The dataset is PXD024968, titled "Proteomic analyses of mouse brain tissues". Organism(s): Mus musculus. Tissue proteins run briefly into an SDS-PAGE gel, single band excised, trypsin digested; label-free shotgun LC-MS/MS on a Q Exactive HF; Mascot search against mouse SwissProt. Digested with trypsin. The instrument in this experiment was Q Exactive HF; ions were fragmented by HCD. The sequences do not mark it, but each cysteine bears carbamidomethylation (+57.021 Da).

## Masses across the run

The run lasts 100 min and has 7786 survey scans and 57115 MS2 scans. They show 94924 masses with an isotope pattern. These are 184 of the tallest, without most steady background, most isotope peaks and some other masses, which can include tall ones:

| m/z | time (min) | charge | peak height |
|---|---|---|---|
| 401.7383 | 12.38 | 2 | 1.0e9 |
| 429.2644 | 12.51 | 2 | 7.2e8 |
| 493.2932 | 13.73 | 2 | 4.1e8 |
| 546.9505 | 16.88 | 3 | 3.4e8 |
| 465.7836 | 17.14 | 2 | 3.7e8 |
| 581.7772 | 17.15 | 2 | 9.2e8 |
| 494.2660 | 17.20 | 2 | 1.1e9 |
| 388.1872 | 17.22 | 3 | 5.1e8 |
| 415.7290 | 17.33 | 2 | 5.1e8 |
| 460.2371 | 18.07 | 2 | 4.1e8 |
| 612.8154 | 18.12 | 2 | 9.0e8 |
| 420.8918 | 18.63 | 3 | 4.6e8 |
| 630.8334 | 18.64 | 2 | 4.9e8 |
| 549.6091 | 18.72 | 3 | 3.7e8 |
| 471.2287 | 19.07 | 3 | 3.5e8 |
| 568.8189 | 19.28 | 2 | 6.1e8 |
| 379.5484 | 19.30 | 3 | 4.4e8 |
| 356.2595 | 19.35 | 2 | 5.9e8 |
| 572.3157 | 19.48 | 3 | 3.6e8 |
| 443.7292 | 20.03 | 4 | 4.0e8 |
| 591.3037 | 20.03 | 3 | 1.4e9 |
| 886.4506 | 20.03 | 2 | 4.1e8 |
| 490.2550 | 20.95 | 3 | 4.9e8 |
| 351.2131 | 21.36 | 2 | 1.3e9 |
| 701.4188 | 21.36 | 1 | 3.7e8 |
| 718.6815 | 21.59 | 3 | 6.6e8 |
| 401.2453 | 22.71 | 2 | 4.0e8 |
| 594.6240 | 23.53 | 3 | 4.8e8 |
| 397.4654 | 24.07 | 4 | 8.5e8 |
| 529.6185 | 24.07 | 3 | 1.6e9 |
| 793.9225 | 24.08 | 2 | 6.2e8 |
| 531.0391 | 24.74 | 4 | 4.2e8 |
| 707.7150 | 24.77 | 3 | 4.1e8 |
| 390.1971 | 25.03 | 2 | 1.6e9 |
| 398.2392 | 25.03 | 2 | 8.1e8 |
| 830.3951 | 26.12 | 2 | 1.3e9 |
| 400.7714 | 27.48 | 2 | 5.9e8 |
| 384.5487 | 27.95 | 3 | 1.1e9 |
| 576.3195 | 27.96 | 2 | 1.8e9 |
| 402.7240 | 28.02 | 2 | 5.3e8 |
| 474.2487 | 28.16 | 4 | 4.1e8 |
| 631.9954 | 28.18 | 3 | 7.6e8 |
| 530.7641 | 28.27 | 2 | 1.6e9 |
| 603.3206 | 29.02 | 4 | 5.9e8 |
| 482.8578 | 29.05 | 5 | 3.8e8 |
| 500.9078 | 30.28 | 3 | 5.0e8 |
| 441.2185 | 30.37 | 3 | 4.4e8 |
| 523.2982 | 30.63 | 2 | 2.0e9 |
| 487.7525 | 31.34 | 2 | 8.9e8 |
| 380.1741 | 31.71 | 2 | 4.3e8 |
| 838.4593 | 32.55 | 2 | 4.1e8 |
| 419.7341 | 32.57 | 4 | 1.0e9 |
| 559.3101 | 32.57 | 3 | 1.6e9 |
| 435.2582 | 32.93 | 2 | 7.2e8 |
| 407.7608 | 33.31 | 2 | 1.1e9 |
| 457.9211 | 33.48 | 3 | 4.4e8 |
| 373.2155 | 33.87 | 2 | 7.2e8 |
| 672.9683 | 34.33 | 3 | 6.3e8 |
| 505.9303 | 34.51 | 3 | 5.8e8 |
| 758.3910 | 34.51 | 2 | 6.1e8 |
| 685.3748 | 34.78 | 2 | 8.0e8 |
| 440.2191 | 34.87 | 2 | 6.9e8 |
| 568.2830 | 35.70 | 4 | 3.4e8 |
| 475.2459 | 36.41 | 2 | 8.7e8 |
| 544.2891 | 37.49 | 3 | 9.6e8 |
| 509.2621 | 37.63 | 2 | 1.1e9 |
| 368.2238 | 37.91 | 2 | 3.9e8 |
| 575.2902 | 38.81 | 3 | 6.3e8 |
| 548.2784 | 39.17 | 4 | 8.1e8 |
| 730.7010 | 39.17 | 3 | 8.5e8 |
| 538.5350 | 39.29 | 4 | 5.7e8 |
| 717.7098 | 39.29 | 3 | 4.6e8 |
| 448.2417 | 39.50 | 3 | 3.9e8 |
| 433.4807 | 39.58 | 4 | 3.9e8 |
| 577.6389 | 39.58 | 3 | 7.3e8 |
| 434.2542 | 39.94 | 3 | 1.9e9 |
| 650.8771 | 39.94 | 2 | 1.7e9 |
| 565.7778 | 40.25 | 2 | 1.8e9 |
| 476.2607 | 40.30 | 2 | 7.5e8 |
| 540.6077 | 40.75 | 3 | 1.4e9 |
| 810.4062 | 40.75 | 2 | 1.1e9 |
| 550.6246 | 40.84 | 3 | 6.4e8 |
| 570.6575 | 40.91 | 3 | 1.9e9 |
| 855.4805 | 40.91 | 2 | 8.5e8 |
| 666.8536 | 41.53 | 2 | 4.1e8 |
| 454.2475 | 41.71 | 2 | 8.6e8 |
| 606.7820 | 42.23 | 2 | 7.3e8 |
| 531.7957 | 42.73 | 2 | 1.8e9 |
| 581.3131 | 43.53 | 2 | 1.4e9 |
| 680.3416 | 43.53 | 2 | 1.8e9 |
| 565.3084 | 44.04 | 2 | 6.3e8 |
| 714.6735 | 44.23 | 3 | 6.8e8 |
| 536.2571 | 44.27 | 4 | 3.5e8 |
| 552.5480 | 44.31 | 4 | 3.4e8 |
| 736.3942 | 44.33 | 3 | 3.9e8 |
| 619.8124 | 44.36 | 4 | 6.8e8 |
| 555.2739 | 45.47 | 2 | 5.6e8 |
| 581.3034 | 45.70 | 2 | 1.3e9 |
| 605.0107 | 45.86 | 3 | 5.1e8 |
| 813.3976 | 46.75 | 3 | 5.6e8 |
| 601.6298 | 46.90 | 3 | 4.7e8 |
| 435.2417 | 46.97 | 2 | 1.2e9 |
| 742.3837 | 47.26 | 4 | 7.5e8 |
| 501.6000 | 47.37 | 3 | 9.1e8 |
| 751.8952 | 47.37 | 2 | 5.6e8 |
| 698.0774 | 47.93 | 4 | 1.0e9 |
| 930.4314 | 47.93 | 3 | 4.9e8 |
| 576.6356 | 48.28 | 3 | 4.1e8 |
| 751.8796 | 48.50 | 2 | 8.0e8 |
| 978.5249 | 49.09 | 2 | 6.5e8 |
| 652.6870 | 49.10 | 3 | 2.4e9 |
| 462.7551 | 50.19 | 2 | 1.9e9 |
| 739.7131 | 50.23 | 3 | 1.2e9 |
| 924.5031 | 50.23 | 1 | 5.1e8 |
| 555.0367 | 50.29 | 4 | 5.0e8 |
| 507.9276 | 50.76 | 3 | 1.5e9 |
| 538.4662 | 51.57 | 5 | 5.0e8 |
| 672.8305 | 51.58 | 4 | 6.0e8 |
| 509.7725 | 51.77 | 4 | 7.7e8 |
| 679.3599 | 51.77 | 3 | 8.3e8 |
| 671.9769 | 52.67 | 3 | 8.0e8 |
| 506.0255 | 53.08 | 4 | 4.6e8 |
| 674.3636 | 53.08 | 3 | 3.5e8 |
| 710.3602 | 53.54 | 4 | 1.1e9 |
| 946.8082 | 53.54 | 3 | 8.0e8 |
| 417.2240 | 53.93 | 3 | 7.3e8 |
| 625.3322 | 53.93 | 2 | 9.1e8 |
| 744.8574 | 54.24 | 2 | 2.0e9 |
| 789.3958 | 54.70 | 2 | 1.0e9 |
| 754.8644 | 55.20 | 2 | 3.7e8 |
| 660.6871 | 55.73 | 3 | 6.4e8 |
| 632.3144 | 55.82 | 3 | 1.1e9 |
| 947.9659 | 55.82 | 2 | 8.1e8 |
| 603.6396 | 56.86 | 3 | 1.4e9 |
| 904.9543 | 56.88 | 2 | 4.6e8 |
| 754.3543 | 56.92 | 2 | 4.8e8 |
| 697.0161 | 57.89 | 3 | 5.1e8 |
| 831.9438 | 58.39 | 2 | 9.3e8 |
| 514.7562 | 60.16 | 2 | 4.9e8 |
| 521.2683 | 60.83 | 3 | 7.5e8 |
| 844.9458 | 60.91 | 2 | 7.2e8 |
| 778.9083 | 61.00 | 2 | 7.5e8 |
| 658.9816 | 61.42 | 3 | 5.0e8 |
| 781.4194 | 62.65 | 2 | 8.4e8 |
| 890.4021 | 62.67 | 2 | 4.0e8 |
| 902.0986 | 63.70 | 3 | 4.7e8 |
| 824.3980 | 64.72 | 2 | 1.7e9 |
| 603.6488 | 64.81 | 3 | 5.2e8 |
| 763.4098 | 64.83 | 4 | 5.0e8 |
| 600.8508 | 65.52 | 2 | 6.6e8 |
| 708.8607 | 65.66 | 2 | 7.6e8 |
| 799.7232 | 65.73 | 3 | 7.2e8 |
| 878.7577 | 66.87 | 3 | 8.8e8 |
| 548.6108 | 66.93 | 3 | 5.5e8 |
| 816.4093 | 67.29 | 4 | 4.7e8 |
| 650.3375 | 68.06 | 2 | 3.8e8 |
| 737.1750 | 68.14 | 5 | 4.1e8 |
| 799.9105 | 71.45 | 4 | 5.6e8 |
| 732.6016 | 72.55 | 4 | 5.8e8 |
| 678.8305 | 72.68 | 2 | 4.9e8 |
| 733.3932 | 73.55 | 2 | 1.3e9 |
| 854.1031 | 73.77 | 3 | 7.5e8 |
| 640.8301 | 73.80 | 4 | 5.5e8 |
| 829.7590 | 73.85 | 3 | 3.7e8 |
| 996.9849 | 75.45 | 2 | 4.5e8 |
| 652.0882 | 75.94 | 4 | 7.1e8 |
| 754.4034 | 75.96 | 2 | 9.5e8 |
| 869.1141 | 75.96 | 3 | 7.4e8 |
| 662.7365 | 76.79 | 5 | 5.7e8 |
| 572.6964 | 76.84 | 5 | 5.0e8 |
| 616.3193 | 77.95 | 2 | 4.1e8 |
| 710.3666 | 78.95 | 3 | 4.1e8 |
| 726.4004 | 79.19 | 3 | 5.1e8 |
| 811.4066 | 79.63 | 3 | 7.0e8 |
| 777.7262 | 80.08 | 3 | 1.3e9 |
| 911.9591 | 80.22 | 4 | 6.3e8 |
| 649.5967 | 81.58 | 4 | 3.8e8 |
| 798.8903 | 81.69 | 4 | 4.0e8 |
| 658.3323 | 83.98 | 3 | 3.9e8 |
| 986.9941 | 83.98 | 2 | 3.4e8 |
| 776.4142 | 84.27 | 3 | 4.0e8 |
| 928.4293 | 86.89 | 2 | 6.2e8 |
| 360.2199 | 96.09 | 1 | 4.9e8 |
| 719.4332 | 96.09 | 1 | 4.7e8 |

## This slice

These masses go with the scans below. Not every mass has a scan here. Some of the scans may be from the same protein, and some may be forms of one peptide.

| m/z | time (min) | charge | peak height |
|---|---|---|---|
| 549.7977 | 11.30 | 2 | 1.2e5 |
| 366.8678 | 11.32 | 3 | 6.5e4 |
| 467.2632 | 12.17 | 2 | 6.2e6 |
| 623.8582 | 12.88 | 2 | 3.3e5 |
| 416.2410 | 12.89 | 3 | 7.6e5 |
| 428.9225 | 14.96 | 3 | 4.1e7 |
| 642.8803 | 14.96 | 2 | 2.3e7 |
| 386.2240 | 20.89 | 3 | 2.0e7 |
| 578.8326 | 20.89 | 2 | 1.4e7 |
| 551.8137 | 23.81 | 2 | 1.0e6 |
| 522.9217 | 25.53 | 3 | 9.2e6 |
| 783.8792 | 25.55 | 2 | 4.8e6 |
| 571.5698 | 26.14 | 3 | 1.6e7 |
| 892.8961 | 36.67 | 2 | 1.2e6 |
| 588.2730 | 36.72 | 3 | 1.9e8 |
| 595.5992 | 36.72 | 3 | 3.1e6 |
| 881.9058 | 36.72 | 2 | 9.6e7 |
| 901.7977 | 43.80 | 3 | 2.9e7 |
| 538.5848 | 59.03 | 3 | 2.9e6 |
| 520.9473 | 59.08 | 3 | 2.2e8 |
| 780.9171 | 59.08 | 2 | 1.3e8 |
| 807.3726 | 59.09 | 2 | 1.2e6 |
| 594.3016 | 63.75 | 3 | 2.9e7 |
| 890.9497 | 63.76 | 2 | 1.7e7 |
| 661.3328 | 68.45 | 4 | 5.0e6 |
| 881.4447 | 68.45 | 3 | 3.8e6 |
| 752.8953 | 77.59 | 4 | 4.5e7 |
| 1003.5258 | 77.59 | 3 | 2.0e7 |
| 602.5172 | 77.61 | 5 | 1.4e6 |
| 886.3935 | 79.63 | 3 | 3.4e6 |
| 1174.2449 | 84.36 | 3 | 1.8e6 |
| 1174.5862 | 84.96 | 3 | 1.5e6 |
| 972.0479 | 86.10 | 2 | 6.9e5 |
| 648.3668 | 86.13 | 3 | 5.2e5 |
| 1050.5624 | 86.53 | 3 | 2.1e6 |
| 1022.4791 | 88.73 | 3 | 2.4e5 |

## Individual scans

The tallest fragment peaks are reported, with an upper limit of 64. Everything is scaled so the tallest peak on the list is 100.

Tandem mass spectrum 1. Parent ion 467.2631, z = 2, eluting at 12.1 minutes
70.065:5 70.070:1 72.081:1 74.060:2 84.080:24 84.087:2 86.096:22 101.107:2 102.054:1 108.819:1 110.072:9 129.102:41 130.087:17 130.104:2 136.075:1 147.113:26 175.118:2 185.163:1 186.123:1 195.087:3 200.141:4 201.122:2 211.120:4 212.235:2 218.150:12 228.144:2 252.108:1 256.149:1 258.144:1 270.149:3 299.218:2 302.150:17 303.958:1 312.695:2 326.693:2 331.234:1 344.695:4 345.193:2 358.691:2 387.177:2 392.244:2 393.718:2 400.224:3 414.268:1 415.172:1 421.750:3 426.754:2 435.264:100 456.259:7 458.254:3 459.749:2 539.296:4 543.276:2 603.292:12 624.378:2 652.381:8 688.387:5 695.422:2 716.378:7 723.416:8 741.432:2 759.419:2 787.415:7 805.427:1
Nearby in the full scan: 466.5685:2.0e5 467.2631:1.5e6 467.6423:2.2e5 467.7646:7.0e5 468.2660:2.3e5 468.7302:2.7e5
Proposed sequence: ARVEM[+15.9949]LAK 99%
Source protein: Isoform B1e16 of Troponin T, fast skeletal muscle (Tnnt3, Q9QZ47-7)
Peaks accounted for:
72.081  Imm-V
84.080  Imm-K-NH3
86.096  Imm-L/I
101.107  Imm-K
102.054  Imm-E
129.102  y(1)-H2O
130.087  y(1)-NH3
130.104  y(1)-H2O isotope
147.113  y(1)
200.141  y(2)-H2O
201.122  y(2)-NH3
211.120  b(2)-NH3
218.150  y(2)
228.144  b(2)
299.218  a(3)
302.150  b(5) 2+
331.234  y(3)
358.691  b(6) 2+
435.264  parent-CH4SO 2+
456.259  b(4)
458.254  parent-H2O 2+
539.296  b(5)-CH4SO
603.292  b(5)
652.381  b(6)-CH4SO
716.378  b(6)
723.416  b(7)-CH4SO
759.419  a(7)
787.415  b(7)

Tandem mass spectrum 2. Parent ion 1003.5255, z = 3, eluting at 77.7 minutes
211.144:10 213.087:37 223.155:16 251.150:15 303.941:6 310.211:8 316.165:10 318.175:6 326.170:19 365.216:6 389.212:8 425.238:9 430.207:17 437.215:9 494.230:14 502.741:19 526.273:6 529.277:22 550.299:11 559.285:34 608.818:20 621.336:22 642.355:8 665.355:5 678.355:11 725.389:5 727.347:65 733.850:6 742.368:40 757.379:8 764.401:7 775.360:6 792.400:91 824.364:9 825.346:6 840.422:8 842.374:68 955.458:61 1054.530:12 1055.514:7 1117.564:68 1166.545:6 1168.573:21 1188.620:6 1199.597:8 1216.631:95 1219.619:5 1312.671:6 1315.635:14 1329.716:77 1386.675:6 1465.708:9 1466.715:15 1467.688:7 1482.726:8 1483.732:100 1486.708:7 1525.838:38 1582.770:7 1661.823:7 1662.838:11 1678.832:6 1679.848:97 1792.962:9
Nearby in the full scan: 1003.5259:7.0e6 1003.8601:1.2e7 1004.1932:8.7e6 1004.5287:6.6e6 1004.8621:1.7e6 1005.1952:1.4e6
Proposed sequence: HIADLAGNPDLVLPVPAFNVINGGSHAGNK picked at isotope +1 90%
Source protein: Beta-enolase (Eno3, P21550)
Peaks accounted for:
211.144  internal LP
213.087  internal PD
223.155  a(2)
251.150  b(2)
310.211  internal VLP
316.165  internal PAF
318.175  y(3)
326.170  internal PDL
365.216  internal PVPA
389.212  y(4)
425.238  internal PDLV
430.207  internal PAFN
437.215  b(4)
494.230  b(10)-NH3 2+
502.741  b(10) 2+
526.273  y(5)
529.277  internal PAFNV
550.299  b(5)
559.285  b(11) 2+
608.818  b(12) 2+
621.336  b(6)
642.355  internal PAFNVI
665.355  b(13) 2+
678.355  b(7)
727.347  y(8)
764.401  a(8)
792.400  b(8)
824.364  y(9)-NH3
1117.564  b(11)
1199.597  b(12)-NH3
1216.631  b(12)
1329.716  b(13)
1465.708  y(15)-NH3
1466.715  y(15)-NH3 isotope
1525.838  b(15)
1661.823  y(17)-NH3
1662.838  y(17)-NH3 isotope

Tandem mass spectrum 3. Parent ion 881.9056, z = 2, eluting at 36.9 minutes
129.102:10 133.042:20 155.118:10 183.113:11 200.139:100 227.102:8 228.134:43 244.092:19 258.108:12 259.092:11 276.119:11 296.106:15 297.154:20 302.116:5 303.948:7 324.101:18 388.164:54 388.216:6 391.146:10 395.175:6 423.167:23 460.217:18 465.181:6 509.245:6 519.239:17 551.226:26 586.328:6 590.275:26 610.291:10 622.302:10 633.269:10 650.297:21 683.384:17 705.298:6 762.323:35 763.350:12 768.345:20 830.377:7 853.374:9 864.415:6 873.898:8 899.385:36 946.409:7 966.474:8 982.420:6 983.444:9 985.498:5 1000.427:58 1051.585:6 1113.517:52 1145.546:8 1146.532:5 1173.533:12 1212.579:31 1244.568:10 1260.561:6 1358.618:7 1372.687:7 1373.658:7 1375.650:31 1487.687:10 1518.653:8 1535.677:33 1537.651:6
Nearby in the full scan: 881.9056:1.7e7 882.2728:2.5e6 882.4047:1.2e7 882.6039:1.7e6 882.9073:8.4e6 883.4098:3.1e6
Proposed sequence: NICYVITHGDAKDQE 99%
Source protein: Myosin regulatory light chain 11 (Myl11, P97457)
Peaks accounted for:
133.042  Imm-C(cam)
200.139  a(2)
228.134  b(2)
244.092  internal DQ
258.108  y(2)-H2O
259.092  y(2)-NH3
276.119  y(2)
296.106  internal CY-CO
324.101  internal CY
388.164  b(3)
391.146  y(3)
423.167  internal CYV
519.239  y(4)
551.226  b(4)
590.275  y(5)
622.302  a(5)
633.269  b(5)-NH3
650.297  b(5)
705.298  y(6)
762.323  y(7)
768.345  y(13) 2+
864.415  b(7)
899.385  y(8)
982.420  y(9)-H2O
1000.427  y(9)
1113.517  y(10)
1173.533  b(10)
1212.579  y(11)
1244.568  b(11)
1358.618  y(12)-NH3
1375.650  y(12)
1487.687  b(13)
1518.653  y(13)-NH3
1535.677  y(13)

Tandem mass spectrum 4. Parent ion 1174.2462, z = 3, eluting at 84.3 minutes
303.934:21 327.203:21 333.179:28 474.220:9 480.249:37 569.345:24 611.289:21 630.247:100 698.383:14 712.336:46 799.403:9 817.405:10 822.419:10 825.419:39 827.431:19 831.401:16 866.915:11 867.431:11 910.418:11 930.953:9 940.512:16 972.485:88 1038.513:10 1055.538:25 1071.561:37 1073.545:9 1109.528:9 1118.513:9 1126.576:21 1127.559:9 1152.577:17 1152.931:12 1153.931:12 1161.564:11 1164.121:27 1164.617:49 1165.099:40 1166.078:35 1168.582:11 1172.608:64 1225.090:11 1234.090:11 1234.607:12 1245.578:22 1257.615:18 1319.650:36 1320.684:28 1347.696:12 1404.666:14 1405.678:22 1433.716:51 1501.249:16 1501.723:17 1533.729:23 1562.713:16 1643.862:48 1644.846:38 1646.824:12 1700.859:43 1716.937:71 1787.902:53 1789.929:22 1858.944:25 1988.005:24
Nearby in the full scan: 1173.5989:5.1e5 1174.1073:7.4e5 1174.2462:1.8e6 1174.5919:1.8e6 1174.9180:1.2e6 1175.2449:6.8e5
Proposed sequence: LNVKNEELDAMM[+15.9949]KEASGPINFTVFLTMFGEK picked at isotope +1 90% / LNVKNEELDAM[+15.9949]MKEASGPINFTVFLTMFGEK picked at isotope +1 5%
The fragments leave the site open.
Source protein: Myosin regulatory light chain 11 (Myl11, P97457)
Peaks accounted for (first sequence):
327.203  b(3)
333.179  y(3)
480.249  y(4)
569.345  b(5)
611.289  y(5)
698.383  b(6)
712.336  y(6)
822.419  y(14) 2+
825.419  y(7)
827.431  b(7)
831.401  b(14) 2+
866.915  b(15) 2+
910.418  b(16) 2+
940.512  b(8)
972.485  y(8)
1038.513  b(9)-NH3
1055.538  b(9)
1071.561  y(9)
1109.528  b(10)-NH3
1126.576  b(10)
1152.577  parent-CH4SO 3+
1172.608  y(10)
1225.090  b(22) 2+
1257.615  b(11)
1319.650  y(11)
1404.666  b(12)
1405.678  b(12) isotope
1433.716  y(12)
1643.862  y(14)
1646.824  y(29) 2+
1700.859  y(15)
1787.902  y(16)
1858.944  y(17)
1988.005  y(18)

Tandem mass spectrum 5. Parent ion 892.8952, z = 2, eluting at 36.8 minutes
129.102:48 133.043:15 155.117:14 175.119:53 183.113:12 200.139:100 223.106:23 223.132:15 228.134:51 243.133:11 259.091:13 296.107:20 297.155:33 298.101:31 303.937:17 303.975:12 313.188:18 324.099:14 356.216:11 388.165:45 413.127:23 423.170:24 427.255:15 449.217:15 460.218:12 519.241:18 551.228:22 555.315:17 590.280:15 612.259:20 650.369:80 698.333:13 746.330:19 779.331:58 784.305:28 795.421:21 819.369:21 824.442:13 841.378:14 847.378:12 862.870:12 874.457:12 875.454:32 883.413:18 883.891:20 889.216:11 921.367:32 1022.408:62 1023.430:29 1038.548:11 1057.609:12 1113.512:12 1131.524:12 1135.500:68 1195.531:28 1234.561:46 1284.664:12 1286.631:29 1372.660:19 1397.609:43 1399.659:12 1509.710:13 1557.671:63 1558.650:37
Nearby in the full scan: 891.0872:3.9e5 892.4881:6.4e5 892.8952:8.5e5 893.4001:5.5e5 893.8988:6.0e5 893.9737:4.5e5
Compared with scan 3, the neutral mass is about 21.98 Da heavier. The peaks in common include that scan's b(2), b(3) and b(4). Moved by the same mass: that scan's y(2) to 298.101, y(3) to 413.127, y(5) to 612.259, y(7) to 784.305, y(8) to 921.367.
Proposed sequence: NICYVITHGDAKDQE with a sodium ion in place of a proton (+21.982 Da); the site is not settled 90%
Source protein: Myosin regulatory light chain 11 (Myl11, P97457)
Peaks accounted for:
133.043  Imm-C(cam)
200.139  a(2)
228.134  b(2)
296.107  internal CY-CO
298.101  y(2)
324.099  internal CY
388.165  b(3)
413.127  y(3)
423.170  internal CYV
551.228  b(4)
612.259  y(5)
779.331  y(13) 2+
784.305  y(7)
883.891  parent-H2O 2+
921.367  y(8)
1022.408  y(9)
1135.500  y(10)
1234.561  y(11)
1372.660  b(12)
1397.609  y(12)
1557.671  y(13)

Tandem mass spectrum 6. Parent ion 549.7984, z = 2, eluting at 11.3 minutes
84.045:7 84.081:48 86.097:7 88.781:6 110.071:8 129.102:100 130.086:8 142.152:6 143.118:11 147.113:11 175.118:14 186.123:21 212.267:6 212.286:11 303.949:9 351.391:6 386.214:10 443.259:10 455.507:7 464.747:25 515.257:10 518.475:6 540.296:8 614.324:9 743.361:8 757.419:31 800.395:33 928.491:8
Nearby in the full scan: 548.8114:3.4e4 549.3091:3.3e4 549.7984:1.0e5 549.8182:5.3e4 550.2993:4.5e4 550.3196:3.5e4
Proposed sequence: AVKGEVEGPGR 99%
Source protein: Periaxin (Prx, O55103)
Peaks accounted for:
84.045  Imm-E-H2O
84.081  Imm-K-NH3
143.118  a(2)
175.118  y(1)
386.214  y(4)
464.747  y(9) 2+
515.257  y(5)
614.324  y(6)
743.361  y(7)
800.395  y(8)
928.491  y(9)

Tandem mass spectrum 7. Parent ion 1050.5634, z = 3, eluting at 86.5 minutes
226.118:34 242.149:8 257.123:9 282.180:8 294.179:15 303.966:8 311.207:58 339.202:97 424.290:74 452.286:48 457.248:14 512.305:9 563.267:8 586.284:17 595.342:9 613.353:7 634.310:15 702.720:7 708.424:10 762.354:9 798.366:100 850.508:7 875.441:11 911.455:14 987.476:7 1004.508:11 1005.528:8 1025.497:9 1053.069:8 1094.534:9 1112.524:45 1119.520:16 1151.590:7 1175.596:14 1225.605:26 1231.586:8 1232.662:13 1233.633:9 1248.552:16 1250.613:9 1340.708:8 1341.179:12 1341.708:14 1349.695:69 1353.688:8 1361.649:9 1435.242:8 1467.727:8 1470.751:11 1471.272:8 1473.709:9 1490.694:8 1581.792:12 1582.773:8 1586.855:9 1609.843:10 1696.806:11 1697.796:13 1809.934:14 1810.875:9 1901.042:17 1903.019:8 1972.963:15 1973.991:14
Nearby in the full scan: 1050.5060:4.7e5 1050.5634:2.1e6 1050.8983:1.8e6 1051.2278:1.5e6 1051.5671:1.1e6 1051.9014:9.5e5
Proposed sequence: LPAGLPTSLLTLYLDNNKISNIPDEYFK 99%
Source protein: Lumican (Lum, P51885)
Peaks accounted for:
226.118  internal PAG
242.149  internal AGL
282.180  b(3)
294.179  y(2)
311.207  a(4)
339.202  b(4)
424.290  a(5)
452.286  b(5)
457.248  y(3)
512.305  internal PTSLL
586.284  y(4)
613.353  internal PTSLLT
798.366  y(6)
850.508  b(9)
911.455  y(7)
1025.497  y(8)
1094.534  y(9)-H2O
1112.524  y(9)
1225.605  y(10)
1340.708  y(23)-H2O 2+
1341.179  y(23)-NH3 2+
1349.695  y(23) 2+
1353.688  y(11)
1467.727  y(12)
1581.792  y(13)
1696.806  y(14)
1697.796  y(14) isotope
1809.934  y(15)
1972.963  y(16)

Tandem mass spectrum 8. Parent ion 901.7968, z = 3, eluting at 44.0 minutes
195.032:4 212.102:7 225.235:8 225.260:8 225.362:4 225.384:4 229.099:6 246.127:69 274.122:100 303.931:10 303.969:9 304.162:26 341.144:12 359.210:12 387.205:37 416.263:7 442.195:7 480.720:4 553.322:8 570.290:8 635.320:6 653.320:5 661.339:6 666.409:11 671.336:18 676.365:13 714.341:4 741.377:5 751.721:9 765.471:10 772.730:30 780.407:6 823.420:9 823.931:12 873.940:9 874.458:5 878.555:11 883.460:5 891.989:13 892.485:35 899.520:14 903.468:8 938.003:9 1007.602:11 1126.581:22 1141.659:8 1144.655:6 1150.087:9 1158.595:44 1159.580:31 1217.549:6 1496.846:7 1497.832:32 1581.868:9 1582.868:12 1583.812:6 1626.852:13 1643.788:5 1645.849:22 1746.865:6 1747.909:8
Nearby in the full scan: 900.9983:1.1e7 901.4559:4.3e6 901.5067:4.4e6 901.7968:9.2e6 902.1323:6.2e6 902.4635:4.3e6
Proposed sequence: no peptide assigned

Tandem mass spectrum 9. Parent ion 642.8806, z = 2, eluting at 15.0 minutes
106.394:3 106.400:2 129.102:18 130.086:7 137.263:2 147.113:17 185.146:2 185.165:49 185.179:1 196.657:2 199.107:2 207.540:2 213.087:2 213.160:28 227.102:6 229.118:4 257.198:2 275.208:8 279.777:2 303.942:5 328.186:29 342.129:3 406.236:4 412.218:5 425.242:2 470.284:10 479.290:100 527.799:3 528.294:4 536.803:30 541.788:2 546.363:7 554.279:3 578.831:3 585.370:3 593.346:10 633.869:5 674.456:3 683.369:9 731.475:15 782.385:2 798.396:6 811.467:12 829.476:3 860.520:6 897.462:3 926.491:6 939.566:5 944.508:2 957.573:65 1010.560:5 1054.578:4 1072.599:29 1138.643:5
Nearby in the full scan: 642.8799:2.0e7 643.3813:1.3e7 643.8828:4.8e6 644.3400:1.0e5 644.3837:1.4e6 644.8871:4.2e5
Proposed sequence: VLDPEGKGTIKK 99%
Source protein: Myosin regulatory light chain 11 (Myl11, P97457)
Peaks accounted for:
129.102  y(1)-H2O
130.086  y(1)-NH3
147.113  y(1)
185.165  a(2)
199.107  internal PE-CO
213.087  internal DP
213.160  b(2)
227.102  internal PE
229.118  internal LD
257.198  y(2)-H2O
275.208  y(2)
328.186  b(3)
342.129  internal DPE
412.218  internal PEGK
425.242  b(4)
470.284  y(9)-H2O 2+
479.290  y(9) 2+
527.799  y(10)-H2O 2+
528.294  y(10)-NH3 2+
536.803  y(10) 2+
546.363  y(5)
554.279  b(5)
593.346  y(11) 2+
633.869  parent-H2O 2+
674.456  y(6)
731.475  y(7)
860.520  y(8)
897.462  b(9)
939.566  y(9)-H2O
957.573  y(9)
1010.560  b(10)
1072.599  y(10)
1138.643  b(11)

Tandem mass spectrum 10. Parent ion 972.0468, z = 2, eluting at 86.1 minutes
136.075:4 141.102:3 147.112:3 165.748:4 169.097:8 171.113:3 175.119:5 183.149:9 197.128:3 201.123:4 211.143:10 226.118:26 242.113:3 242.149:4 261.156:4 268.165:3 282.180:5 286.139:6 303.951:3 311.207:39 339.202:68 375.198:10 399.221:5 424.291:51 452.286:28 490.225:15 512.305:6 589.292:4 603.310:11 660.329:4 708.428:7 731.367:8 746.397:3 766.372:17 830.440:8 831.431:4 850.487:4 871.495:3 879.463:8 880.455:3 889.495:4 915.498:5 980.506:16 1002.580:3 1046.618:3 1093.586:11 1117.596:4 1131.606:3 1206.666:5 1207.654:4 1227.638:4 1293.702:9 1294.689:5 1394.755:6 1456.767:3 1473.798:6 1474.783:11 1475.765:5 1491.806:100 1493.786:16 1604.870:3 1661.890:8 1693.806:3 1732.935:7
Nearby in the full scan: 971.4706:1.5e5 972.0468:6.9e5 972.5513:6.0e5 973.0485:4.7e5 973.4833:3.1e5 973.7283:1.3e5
Relative to scan 7, the neutral mass is about 1206.59 Da lighter. The peaks in common include that scan's b(3), b(4) and b(5). Moved by the same mass, divided by the ion's charge: that scan's y(13) to 375.198 (y(3) here), y(14) to 490.225 (y(4) here), y(16) to 766.372 (y(6) here), y(23) 2+ to 746.397 (y(13) 2+ here).
Proposed sequence: LPAGLPTSLLTLYLDNNK 99%
Source protein: Lumican (Lum, P51885)
Peaks accounted for:
136.075  Imm-Y
141.102  internal PA-CO
147.112  y(1)
169.097  internal PA
171.113  internal GL
183.149  a(2)
201.123  internal SL
211.143  b(2)
226.118  internal PAG
242.149  internal AGL
261.156  y(2)
268.165  internal GLP
282.180  b(3)
286.139  internal PTS
311.207  a(4)
339.202  b(4)
375.198  y(3)
399.221  internal LPTS
424.291  a(5)
452.286  b(5)
490.225  y(4)
512.305  internal PTSLL
603.310  y(5)
746.397  y(13) 2+
766.372  y(6)
850.487  b(9)
879.463  y(7)
915.498  y(17) 2+
980.506  y(8)
1046.618  b(11)-H2O
1093.586  y(9)
1206.666  y(10)
1293.702  y(11)
1394.755  y(12)
1473.798  y(13)-H2O
1474.783  y(13)-NH3
1491.806  y(13)
1604.870  y(14)
1661.890  y(15)
1732.935  y(16)

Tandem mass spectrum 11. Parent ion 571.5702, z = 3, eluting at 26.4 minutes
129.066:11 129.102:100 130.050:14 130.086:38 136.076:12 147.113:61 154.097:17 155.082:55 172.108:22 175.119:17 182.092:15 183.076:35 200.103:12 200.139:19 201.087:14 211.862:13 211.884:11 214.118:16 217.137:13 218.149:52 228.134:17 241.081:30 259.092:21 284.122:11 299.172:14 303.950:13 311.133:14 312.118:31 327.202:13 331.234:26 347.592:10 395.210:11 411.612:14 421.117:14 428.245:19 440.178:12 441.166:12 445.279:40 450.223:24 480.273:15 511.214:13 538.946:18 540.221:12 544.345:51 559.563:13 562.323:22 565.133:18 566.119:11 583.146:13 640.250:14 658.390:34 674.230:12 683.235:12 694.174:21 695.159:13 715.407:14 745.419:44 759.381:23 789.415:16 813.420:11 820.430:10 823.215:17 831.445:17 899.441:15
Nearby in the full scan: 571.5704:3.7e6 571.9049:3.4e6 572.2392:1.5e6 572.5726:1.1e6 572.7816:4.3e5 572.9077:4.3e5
Proposed sequence: no reliable match

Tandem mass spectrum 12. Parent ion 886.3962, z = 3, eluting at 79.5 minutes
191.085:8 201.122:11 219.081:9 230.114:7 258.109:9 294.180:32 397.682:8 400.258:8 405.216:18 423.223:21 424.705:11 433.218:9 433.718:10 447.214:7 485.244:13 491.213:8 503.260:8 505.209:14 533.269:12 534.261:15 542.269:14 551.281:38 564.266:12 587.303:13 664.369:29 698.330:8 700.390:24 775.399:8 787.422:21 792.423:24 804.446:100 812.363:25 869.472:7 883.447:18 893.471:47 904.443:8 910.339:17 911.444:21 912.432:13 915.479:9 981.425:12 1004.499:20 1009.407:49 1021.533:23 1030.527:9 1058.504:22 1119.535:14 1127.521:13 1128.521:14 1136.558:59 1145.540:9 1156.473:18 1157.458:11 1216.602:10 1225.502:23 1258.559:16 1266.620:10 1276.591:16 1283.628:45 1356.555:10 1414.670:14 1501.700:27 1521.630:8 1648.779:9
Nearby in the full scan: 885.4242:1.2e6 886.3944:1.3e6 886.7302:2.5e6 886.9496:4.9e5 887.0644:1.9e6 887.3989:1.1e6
Proposed sequence: RAGAEGS[+79.9663]SNVFSMFDQTQIQEFK 60% / RAGAEGSS[+79.9663]NVFSMFDQTQIQEFK 35%
The fragments leave the site open.
Source protein: Myosin regulatory light chain 11 (Myl11, P97457)
Peaks accounted for (first sequence):
191.085  internal SM-CO
219.081  internal SM
230.114  internal QT
258.109  internal QE
294.180  y(2)
405.216  y(3)-H2O
423.223  y(3)
485.244  b(5)
505.209  b(10) 2+
533.269  y(4)-H2O
534.261  y(4)-NH3
542.269  b(6)
551.281  y(4)
664.369  y(5)
698.330  b(8)-H3PO4
775.399  y(6)-NH3
792.423  y(6)
812.363  b(9)-H3PO4
893.471  y(7)
910.339  b(9)
911.444  b(10)-H3PO4
1004.499  y(8)-NH3
1009.407  b(10)
1021.533  y(8)
1058.504  b(11)-H3PO4
1119.535  y(9)-NH3
1136.558  y(9)
1145.540  b(12)-H3PO4
1156.473  b(11)
1225.502  b(12)-H2O
1276.591  b(13)-H3PO4
1283.628  y(10)
1356.555  b(13)-H2O
1414.670  y(11)
1501.700  y(12)
1521.630  b(14)
1648.779  y(13)

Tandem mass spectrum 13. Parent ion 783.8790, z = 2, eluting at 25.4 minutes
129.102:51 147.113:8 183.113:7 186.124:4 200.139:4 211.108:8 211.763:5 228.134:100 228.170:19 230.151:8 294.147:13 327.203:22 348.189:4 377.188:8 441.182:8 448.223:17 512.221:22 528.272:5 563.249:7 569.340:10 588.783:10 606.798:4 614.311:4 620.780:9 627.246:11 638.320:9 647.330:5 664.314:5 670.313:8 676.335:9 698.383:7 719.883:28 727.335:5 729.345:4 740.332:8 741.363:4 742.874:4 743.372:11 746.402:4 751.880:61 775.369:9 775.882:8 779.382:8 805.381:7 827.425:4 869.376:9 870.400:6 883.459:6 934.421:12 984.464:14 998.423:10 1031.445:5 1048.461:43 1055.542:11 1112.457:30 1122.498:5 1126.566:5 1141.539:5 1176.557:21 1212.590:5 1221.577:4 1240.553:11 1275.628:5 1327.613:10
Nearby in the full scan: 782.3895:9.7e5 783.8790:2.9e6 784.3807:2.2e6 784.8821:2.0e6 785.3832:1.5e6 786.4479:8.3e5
Proposed sequence: LNVKNEELDAM[+15.9949]M[+15.9949]K 99%
Source protein: Myosin regulatory light chain 11 (Myl11, P97457)
Peaks accounted for:
129.102  y(1)-H2O
147.113  y(1)
200.139  a(2)
211.108  b(2)-NH3
228.134  b(2)
228.170  internal VK
230.151  y(2)-CH4SO
294.147  y(2)
327.203  b(3)
377.188  y(3)-CH4SO
441.182  y(3)
448.223  y(4)-CH4SO
512.221  y(4)
528.272  b(9) 2+
563.249  y(5)-CH4SO
569.340  b(5)
588.783  y(10)-CH4SO 2+
620.780  y(10) 2+
627.246  y(5)
638.320  y(11)-CH4SO 2+
670.313  y(11) 2+
676.335  y(6)-CH4SO
698.383  b(6)
727.335  y(12) 2+
740.332  y(6)
751.880  parent-CH4SO 2+
775.369  parent-NH3 2+
805.381  y(7)-CH4SO
827.425  b(7)
869.376  y(7)
934.421  y(8)-CH4SO
998.423  y(8)
1048.461  y(9)-CH4SO
1055.542  b(9)
1112.457  y(9)
1126.566  b(10)
1176.557  y(10)-CH4SO
1240.553  y(10)
1275.628  y(11)-CH4SO

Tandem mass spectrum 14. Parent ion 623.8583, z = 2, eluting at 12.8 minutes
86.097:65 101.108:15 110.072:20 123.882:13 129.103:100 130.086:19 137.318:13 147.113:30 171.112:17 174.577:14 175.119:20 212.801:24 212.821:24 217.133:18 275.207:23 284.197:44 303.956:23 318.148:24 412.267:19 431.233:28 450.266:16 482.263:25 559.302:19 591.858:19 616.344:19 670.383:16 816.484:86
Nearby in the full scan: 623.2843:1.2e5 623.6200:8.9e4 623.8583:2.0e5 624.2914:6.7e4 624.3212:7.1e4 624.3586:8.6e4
Proposed sequence: IGIM[+15.9949]PGHIHKK 99%
Source protein: Succinate--CoA ligase [ADP/GDP-forming] subunit alpha, mitochondrial (Suclg1, Q9WUM5)
Peaks accounted for:
86.097  Imm-L/I
101.108  Imm-K
110.072  Imm-H
129.103  y(1)-H2O
130.086  y(1)-NH3
147.113  y(1)
171.112  b(2)
275.207  y(2)
284.197  b(3)
318.148  internal GIM[+15.9949]
412.267  y(3)
431.233  b(4)
450.266  y(8)-CH4SO 2+
482.263  y(8) 2+
591.858  parent-CH4SO 2+
816.484  y(7)

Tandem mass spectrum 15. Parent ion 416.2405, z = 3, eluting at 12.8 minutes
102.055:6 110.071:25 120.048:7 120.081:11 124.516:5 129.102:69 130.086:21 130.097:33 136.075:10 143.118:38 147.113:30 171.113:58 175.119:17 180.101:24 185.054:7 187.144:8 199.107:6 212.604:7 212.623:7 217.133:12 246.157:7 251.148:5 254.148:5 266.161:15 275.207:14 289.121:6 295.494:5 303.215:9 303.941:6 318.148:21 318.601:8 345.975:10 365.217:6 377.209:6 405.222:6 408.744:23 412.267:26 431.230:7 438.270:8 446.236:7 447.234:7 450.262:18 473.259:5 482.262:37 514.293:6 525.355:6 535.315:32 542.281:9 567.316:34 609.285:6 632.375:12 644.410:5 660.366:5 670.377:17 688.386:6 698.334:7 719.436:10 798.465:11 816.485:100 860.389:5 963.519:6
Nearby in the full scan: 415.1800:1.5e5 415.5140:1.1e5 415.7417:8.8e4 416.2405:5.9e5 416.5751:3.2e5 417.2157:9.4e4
Same neutral mass as scan 14, in a different charge state and at about the same time. The peaks in common include that scan's b(2), b(4), y(1), y(2), y(3), y(7) and y(8) 2+.
Proposed sequence: IGIM[+15.9949]PGHIHKK 99%
Source protein: Succinate--CoA ligase [ADP/GDP-forming] subunit alpha, mitochondrial (Suclg1, Q9WUM5)
Peaks accounted for:
110.071  Imm-H
129.102  y(1)-H2O
130.086  y(1)-NH3
143.118  a(2)
147.113  y(1)
171.113  b(2)
251.148  internal HI
266.161  internal HK
275.207  y(2)
318.148  internal GIM[+15.9949]
405.222  internal PGHI
408.744  y(7) 2+
412.267  y(3)
431.230  b(4)
450.262  y(8)-CH4SO 2+
482.262  y(8) 2+
525.355  y(4)
535.315  y(10)-CH4SO 2+
542.281  internal PGHIH
567.316  y(10) 2+
670.377  internal PGHIHK
719.436  y(6)
816.485  y(7)
963.519  y(8)

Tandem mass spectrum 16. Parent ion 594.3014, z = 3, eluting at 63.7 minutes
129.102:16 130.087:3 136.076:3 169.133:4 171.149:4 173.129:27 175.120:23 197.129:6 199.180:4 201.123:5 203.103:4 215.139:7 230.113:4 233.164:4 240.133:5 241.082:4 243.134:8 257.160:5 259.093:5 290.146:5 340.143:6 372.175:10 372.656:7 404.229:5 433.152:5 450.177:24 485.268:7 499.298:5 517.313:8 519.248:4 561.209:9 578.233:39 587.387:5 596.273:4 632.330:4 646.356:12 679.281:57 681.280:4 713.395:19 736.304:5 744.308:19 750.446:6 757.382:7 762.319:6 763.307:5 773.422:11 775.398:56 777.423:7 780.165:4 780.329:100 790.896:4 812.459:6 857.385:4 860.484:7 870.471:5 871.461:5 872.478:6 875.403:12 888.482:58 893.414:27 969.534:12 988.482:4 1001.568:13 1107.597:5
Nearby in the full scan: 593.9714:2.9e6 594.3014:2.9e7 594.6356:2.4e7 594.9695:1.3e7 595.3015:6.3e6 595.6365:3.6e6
Proposed sequence: KQFLEELLTTQCDR 99%
Source protein: Myosin regulatory light chain 11 (Myl11, P97457)
Peaks accounted for:
175.120  y(1)
197.129  internal LT-H2O
203.103  internal TT
215.139  internal LT
230.113  internal TQ
240.133  b(2)-NH3
241.082  internal EE-H2O
243.134  internal LE
257.160  b(2)
259.093  internal EE
290.146  y(2)
340.143  y(5) 2+
372.175  internal LEE
404.229  b(3)
433.152  y(3)-NH3
450.177  y(3)
499.298  b(4)-H2O
517.313  b(4)
519.248  internal FLEE
561.209  y(4)-NH3
578.233  y(4)
646.356  b(5)
679.281  y(5)
757.382  b(6)-H2O
762.319  y(6)-H2O
763.307  y(6)-NH3
775.398  b(6)
780.329  y(6)
860.484  a(7)
870.471  b(7)-H2O
871.461  b(7)-NH3
875.403  y(7)-H2O
888.482  b(7)
893.414  y(7)
988.482  y(8)-H2O
1001.568  b(8)

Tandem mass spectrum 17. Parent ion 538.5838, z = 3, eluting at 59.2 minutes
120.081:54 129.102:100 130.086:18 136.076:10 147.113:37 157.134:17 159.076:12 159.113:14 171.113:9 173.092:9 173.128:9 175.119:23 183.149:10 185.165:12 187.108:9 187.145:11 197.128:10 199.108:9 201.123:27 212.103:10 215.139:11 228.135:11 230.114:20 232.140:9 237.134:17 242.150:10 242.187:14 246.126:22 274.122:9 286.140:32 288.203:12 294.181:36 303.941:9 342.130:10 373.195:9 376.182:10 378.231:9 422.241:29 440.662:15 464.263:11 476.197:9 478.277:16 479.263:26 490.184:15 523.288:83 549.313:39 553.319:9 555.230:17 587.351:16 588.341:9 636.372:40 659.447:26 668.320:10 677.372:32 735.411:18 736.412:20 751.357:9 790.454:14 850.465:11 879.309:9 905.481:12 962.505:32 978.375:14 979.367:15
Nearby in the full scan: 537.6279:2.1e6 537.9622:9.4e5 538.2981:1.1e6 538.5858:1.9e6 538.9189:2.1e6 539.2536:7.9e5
Proposed sequence: LKGADPEDVITGAFK, carrying an iron(III) ion in place of three protons (+52.911 Da) at an undetermined site 90%
Source protein: Myosin regulatory light chain 11 (Myl11, P97457)
Peaks accounted for:
120.081  Imm-F
129.102  y(1)-H2O
130.086  y(1)-NH3
147.113  y(1)
212.103  internal TGA-H2O
230.114  internal TGA
242.187  b(2)
294.181  y(2)
422.241  y(4)
523.288  y(5)
636.372  y(6)
850.465  y(8)
879.309  b(8)
978.375  b(9)

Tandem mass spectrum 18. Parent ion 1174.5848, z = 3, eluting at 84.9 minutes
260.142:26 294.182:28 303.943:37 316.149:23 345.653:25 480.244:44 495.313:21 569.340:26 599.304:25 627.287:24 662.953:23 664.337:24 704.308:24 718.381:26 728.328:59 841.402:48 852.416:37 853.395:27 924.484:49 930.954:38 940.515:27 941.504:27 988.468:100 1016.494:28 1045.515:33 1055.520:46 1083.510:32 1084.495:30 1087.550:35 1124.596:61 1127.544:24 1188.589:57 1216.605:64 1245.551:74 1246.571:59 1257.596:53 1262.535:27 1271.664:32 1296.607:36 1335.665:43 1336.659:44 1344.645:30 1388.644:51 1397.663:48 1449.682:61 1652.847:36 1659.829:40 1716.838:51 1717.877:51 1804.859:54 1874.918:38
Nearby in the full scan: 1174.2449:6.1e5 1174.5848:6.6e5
Proposed sequence: LNVKNEELDAMMKEASGPINFTVFLTM[+15.9949]FGEK picked at isotope +2 98%
Source protein: Myosin regulatory light chain 11 (Myl11, P97457)
Peaks accounted for:
260.142  internal MK
316.149  y(3)-NH3
480.244  y(4)
569.340  b(5)
627.287  y(5)
728.328  y(6)
841.402  y(7)
924.484  y(8)-CH4SO
930.954  b(17) 2+
940.515  b(8)
988.468  y(8)
1055.520  b(9)
1087.550  y(9)
1124.596  y(10)-CH4SO
1188.589  y(10)
1257.596  b(11)
1271.664  y(11)-CH4SO
1335.665  y(11)
1336.659  y(11) isotope
1388.644  b(12)
1449.682  y(12)
1659.829  y(14)
1716.838  b(15)
1874.918  y(17)

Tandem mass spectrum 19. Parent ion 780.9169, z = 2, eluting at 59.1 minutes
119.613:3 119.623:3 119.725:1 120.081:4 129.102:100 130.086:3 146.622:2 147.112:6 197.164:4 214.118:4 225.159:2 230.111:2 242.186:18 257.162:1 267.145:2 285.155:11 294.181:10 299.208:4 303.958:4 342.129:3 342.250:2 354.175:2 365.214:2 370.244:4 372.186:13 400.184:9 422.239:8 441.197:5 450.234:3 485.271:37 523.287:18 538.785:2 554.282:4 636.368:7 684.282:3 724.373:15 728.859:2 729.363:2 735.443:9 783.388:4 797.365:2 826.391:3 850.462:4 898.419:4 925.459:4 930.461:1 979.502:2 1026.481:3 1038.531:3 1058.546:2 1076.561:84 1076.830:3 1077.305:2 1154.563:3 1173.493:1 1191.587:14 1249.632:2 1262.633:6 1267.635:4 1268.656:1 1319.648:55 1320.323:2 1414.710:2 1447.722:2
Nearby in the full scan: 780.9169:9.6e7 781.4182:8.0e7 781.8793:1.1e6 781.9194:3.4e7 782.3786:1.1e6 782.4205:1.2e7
Against scan 17, the neutral mass is about 52.91 Da lighter. The peaks in common include that scan's b(2), y(1), y(2), y(4), y(5), y(6) and y(8). Moved by the same mass: scan 17's b(8) to 826.391, b(9) to 925.459.
Proposed sequence: LKGADPEDVITGAFK 99%
Source protein: Myosin regulatory light chain 11 (Myl11, P97457)
Peaks accounted for:
120.081  Imm-F
129.102  y(1)-H2O
130.086  y(1)-NH3
147.112  y(1)
225.159  b(2)-NH3
230.111  internal TGA
242.186  b(2)
257.162  internal KGA
294.181  y(2)
299.208  b(3)
342.129  internal DPE
342.250  a(4)
365.214  y(3)
370.244  b(4)
372.186  internal KGAD
422.239  y(4)
441.197  internal PEDV
485.271  b(5)
523.287  y(5)
538.785  y(10) 2+
554.282  internal PEDVI
636.368  y(6)
724.373  y(14) 2+
735.443  y(7)
826.391  b(8)
850.462  y(8)
925.459  b(9)
979.502  y(9)
1038.531  b(10)
1058.546  y(10)-H2O
1076.561  y(10)
1191.587  y(11)
1249.632  b(13)-H2O
1262.633  y(12)
1267.635  b(13)
1319.648  y(13)
1414.710  b(14)
1447.722  y(14)

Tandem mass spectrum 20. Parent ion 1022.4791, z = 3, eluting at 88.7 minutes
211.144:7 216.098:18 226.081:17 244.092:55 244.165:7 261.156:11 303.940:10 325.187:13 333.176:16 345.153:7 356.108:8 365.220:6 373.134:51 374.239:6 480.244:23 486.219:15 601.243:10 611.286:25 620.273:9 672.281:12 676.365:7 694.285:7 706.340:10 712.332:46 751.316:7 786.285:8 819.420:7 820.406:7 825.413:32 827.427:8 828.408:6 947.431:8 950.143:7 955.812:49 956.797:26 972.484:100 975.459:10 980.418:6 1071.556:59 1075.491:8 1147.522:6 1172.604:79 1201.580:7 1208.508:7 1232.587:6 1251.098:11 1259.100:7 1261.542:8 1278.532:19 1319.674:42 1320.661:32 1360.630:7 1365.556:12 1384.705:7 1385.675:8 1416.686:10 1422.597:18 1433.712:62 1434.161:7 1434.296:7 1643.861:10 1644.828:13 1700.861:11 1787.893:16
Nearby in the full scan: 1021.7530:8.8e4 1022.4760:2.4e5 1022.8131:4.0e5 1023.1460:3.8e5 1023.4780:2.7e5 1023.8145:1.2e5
Proposed sequence: NEELDAMM[+15.9949]KEASGPINFTVFLTMFGEK 55% / NEELDAM[+15.9949]MKEASGPINFTVFLTMFGEK 45%
The fragments leave the site open.
Source protein: Myosin regulatory light chain 11 (Myl11, P97457)
Peaks accounted for (first sequence):
211.144  internal PI
216.098  a(2)
226.081  b(2)-H2O
244.092  b(2)
325.187  internal PIN
333.176  y(3)
356.108  b(3)-NH3
373.134  b(3)
480.244  y(4)
486.219  b(4)
601.243  b(5)
611.286  y(5)
672.281  b(6)
712.332  y(6)
751.316  b(14)-H2O 2+
786.285  b(7)-NH3
825.413  y(7)
947.431  b(17) 2+
972.484  y(8)
1071.556  y(9)
1172.604  y(10)
1278.532  b(11)
1319.674  y(11)
1365.556  b(12)
1416.686  y(12)-NH3
1422.597  b(13)
1433.712  y(12)
1643.861  y(14)
1700.861  y(15)
1787.893  y(16)

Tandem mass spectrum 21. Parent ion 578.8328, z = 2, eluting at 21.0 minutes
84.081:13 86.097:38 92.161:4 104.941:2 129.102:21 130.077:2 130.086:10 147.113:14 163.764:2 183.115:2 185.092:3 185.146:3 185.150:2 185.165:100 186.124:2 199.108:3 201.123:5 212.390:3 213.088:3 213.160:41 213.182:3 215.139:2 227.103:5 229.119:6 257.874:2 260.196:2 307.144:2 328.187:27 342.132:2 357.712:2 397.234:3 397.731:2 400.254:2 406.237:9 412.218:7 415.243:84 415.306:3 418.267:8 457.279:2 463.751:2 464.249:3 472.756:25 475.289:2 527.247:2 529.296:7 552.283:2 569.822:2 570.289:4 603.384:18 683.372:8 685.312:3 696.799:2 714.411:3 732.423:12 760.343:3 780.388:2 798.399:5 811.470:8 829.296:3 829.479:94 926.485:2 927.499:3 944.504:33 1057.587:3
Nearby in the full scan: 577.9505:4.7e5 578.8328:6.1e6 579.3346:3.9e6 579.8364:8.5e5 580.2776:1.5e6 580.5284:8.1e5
Against scan 9, this peptide measures about 128.10 Da lighter. Shared peaks include scan 9's b(2), b(3) and y(1). Shifted by that mass, divided by the ion's charge: scan 9's y(5) to 418.267 (y(4) here), y(7) to 603.384 (y(6) here), y(8) to 732.423 (y(7) here), y(9) to 829.479 (y(8) here), y(9) 2+ to 415.243 (y(8) 2+ here).
Proposed sequence: VLDPEGKGTIK 99%
Source protein: Myosin regulatory light chain 11 (Myl11, P97457)
Peaks accounted for:
84.081  Imm-K-NH3
86.097  Imm-L/I
129.102  y(1)-H2O
130.086  y(1)-NH3
147.113  y(1)
185.092  internal DP-CO
185.165  a(2)
186.124  internal GK
199.108  internal PE-CO
201.123  internal LD-CO
213.088  internal DP
213.160  b(2)
215.139  internal TI
227.103  internal PE
229.119  internal LD
260.196  y(2)
328.187  b(3)
342.132  internal DPE
357.712  y(7)-H2O 2+
400.254  y(4)-H2O
406.237  y(8)-H2O 2+
412.218  internal PEGK
415.243  y(8) 2+
418.267  y(4)
463.751  y(9)-H2O 2+
464.249  y(9)-H2O 2+ isotope
472.756  y(9) 2+
529.296  y(10) 2+
569.822  parent-H2O 2+
570.289  internal PEGKGT
603.384  y(6)
714.411  y(7)-H2O
732.423  y(7)
811.470  y(8)-H2O
829.479  y(8)
944.504  y(9)
1057.587  y(10)

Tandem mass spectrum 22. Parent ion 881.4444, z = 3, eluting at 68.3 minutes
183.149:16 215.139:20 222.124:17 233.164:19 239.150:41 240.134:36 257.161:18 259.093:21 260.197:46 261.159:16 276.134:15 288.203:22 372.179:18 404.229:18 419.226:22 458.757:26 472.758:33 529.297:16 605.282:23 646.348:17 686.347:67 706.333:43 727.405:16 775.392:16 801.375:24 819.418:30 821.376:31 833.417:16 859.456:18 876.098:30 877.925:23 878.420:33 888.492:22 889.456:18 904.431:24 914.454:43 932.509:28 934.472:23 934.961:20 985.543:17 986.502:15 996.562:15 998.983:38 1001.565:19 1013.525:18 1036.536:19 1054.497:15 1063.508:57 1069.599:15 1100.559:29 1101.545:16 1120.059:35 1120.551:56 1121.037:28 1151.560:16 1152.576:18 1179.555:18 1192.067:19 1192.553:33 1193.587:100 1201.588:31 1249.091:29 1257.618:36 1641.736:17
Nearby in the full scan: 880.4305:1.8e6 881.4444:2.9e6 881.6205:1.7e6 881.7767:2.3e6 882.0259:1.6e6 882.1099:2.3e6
Against scan 16, the neutral mass is about 861.43 Da heavier. Shared peaks include that scan's b(2), b(3), b(5), b(6), b(7) and b(8). Moved by the same mass: that scan's y(1) to 1036.536 (y(8) here), y(2) to 1151.560 (y(9) here), y(6) to 1641.736 (y(13) here).
Proposed sequence: KQFLEELLTTQCDRFSQEEIK 99%
Source protein: Myosin regulatory light chain 11 (Myl11, P97457)
Peaks accounted for:
215.139  internal LT
233.164  internal FL-CO
239.150  b(2)-H2O
240.134  b(2)-NH3
257.161  b(2)
259.093  internal EE
260.197  y(2)
261.159  internal FL
276.134  internal QF
404.229  b(3)
646.348  b(5)
775.392  b(6)
821.376  y(13) 2+
877.925  y(14) 2+
878.420  y(14) 2+ isotope
888.492  b(7)
934.472  y(15) 2+
998.983  b(16) 2+
1001.565  b(8)
1036.536  y(8)
1054.497  b(17)-NH3 2+
1063.508  y(17) 2+
1120.059  y(18) 2+
1120.551  y(18) 2+ isotope
1151.560  y(9)
1192.067  b(19) 2+
1193.587  y(19) 2+
1249.091  y(20)-NH3 2+
1257.618  y(20) 2+
1641.736  y(13)

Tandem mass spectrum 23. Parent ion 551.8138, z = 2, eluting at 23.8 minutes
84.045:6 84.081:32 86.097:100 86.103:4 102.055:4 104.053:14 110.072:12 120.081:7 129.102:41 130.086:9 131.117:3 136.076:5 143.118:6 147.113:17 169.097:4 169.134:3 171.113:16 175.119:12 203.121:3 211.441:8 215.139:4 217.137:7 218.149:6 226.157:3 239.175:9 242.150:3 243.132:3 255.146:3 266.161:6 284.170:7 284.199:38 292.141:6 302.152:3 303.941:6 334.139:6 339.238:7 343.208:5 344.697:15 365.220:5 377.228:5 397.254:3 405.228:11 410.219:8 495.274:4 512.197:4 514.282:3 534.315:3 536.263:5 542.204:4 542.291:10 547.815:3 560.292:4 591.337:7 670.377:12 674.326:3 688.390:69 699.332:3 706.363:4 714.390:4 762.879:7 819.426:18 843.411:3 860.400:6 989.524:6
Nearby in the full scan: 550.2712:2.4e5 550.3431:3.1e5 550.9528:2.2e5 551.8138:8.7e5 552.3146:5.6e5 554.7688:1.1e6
Compared with scan 15, this peptide measures about 144.09 Da lighter. Shared peaks include scan 15's b(2) and y(1). Shifted by that mass, divided by the ion's charge: that scan's y(8) to 819.426 (y(7) here), y(8) 2+ to 410.219 (y(7) 2+ here), y(10) 2+ to 495.274 (y(9) 2+ here).
Proposed sequence: IGIMPGHIHK 99%
Source protein: Succinate--CoA ligase [ADP/GDP-forming] subunit alpha, mitochondrial (Suclg1, Q9WUM5)
Peaks accounted for:
84.081  Imm-K-NH3
86.097  Imm-L/I
104.053  Imm-M
110.072  Imm-H
129.102  y(1)-H2O
130.086  y(1)-NH3
143.118  a(2)
147.113  y(1)
171.113  b(2)
266.161  y(2)-H2O
284.170  y(2)
284.199  b(3)
292.141  internal PGH
302.152  internal GIM
344.697  y(6) 2+
397.254  y(3)
410.219  y(7) 2+
495.274  y(9) 2+
534.315  y(4)
591.337  y(5)
688.390  y(6)
706.363  b(7)
819.426  y(7)
989.524  y(9)

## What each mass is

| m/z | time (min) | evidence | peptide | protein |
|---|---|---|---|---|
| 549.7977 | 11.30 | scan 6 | AVKGEVEGPGR | Prx |
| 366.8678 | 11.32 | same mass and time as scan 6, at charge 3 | AVKGEVEGPGR | Prx |
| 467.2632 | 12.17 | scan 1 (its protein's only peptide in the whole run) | ARVEM[+15.9949]LAK | Tnnt3 (rests on one peptide) |
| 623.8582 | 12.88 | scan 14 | IGIM[+15.9949]PGHIHKK | Suclg1 |
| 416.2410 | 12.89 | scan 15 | IGIM[+15.9949]PGHIHKK | Suclg1 |
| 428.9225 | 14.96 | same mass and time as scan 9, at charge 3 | VLDPEGKGTIKK | Myl11 |
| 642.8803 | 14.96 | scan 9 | VLDPEGKGTIKK | Myl11 |
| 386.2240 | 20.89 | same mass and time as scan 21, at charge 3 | VLDPEGKGTIK | Myl11 |
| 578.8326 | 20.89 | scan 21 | VLDPEGKGTIK | Myl11 |
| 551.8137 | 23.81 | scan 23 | IGIMPGHIHK | Suclg1 |
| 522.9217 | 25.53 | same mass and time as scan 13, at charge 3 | LNVKNEELDAM[+15.9949]M[+15.9949]K | Myl11 |
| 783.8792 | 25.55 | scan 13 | LNVKNEELDAM[+15.9949]M[+15.9949]K | Myl11 |
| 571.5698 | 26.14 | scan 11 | unassigned | - |
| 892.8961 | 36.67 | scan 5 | NICYVITHGDAKDQE with a sodium ion in place of a proton (+21.982 Da) (unlocalised) | Myl11 |
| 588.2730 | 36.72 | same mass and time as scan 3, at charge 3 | NICYVITHGDAKDQE | Myl11 |
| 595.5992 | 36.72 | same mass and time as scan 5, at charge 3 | NICYVITHGDAKDQE and a sodium ion in place of a proton (+21.982 Da), position not fixed by the fragments | Myl11 |
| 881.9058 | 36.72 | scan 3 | NICYVITHGDAKDQE | Myl11 |
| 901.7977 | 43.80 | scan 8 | unassigned | - |
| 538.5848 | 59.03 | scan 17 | LKGADPEDVITGAFK plus an iron(III) ion in place of three protons (+52.911 Da), site not determined | Myl11 |
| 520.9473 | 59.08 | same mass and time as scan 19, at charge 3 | LKGADPEDVITGAFK | Myl11 |
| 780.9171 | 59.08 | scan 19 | LKGADPEDVITGAFK | Myl11 |
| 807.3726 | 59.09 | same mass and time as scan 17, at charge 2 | LKGADPEDVITGAFK and an iron(III) ion in place of three protons (+52.911 Da), position not fixed by the fragments | Myl11 |
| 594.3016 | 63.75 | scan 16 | KQFLEELLTTQCDR | Myl11 |
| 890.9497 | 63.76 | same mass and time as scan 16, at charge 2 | KQFLEELLTTQCDR | Myl11 |
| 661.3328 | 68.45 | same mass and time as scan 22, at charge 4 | KQFLEELLTTQCDRFSQEEIK | Myl11 |
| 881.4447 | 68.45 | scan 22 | KQFLEELLTTQCDRFSQEEIK | Myl11 |
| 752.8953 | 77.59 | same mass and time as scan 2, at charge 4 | HIADLAGNPDLVLPVPAFNVINGGSHAGNK picked at isotope +1 | Eno3 |
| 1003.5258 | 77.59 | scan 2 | HIADLAGNPDLVLPVPAFNVINGGSHAGNK picked at isotope +1 | Eno3 |
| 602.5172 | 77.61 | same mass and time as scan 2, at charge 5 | HIADLAGNPDLVLPVPAFNVINGGSHAGNK picked at isotope +1 | Eno3 |
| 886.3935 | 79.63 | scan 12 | RAGAEGS[+79.9663]SNVFSMFDQTQIQEFK (site uncertain) | Myl11 |
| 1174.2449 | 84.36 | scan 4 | LNVKNEELDAMM[+15.9949]KEASGPINFTVFLTMFGEK picked at isotope +1 (site uncertain) | Myl11 |
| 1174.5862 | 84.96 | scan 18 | LNVKNEELDAMMKEASGPINFTVFLTM[+15.9949]FGEK picked at isotope +2 | Myl11 |
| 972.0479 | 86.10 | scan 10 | LPAGLPTSLLTLYLDNNK | Lum |
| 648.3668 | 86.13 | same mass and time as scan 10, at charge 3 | LPAGLPTSLLTLYLDNNK | Lum |
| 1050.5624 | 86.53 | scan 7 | LPAGLPTSLLTLYLDNNKISNIPDEYFK | Lum |
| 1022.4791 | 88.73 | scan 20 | NEELDAMM[+15.9949]KEASGPINFTVFLTMFGEK (site uncertain) | Myl11 |

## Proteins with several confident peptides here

- Scans 3, 4, 5, 9, 12, 13, 16, 17, 18, 19, 20, 21 and 22: 10 peptides of Myosin regulatory light chain 11 (Myl11, P97457). These scans cover residues 9-31, 60-137 and 155-169 of its 169 residues.
- Scans 7 and 10: 2 peptides of Lumican (Lum, P51885). These scans cover residues 199-226 of its 338 residues.
- Scans 14, 15 and 23: 2 peptides of Succinate--CoA ligase [ADP/GDP-forming] subunit alpha, mitochondrial (Suclg1, Q9WUM5). These scans cover residues 183-193 of its 346 residues.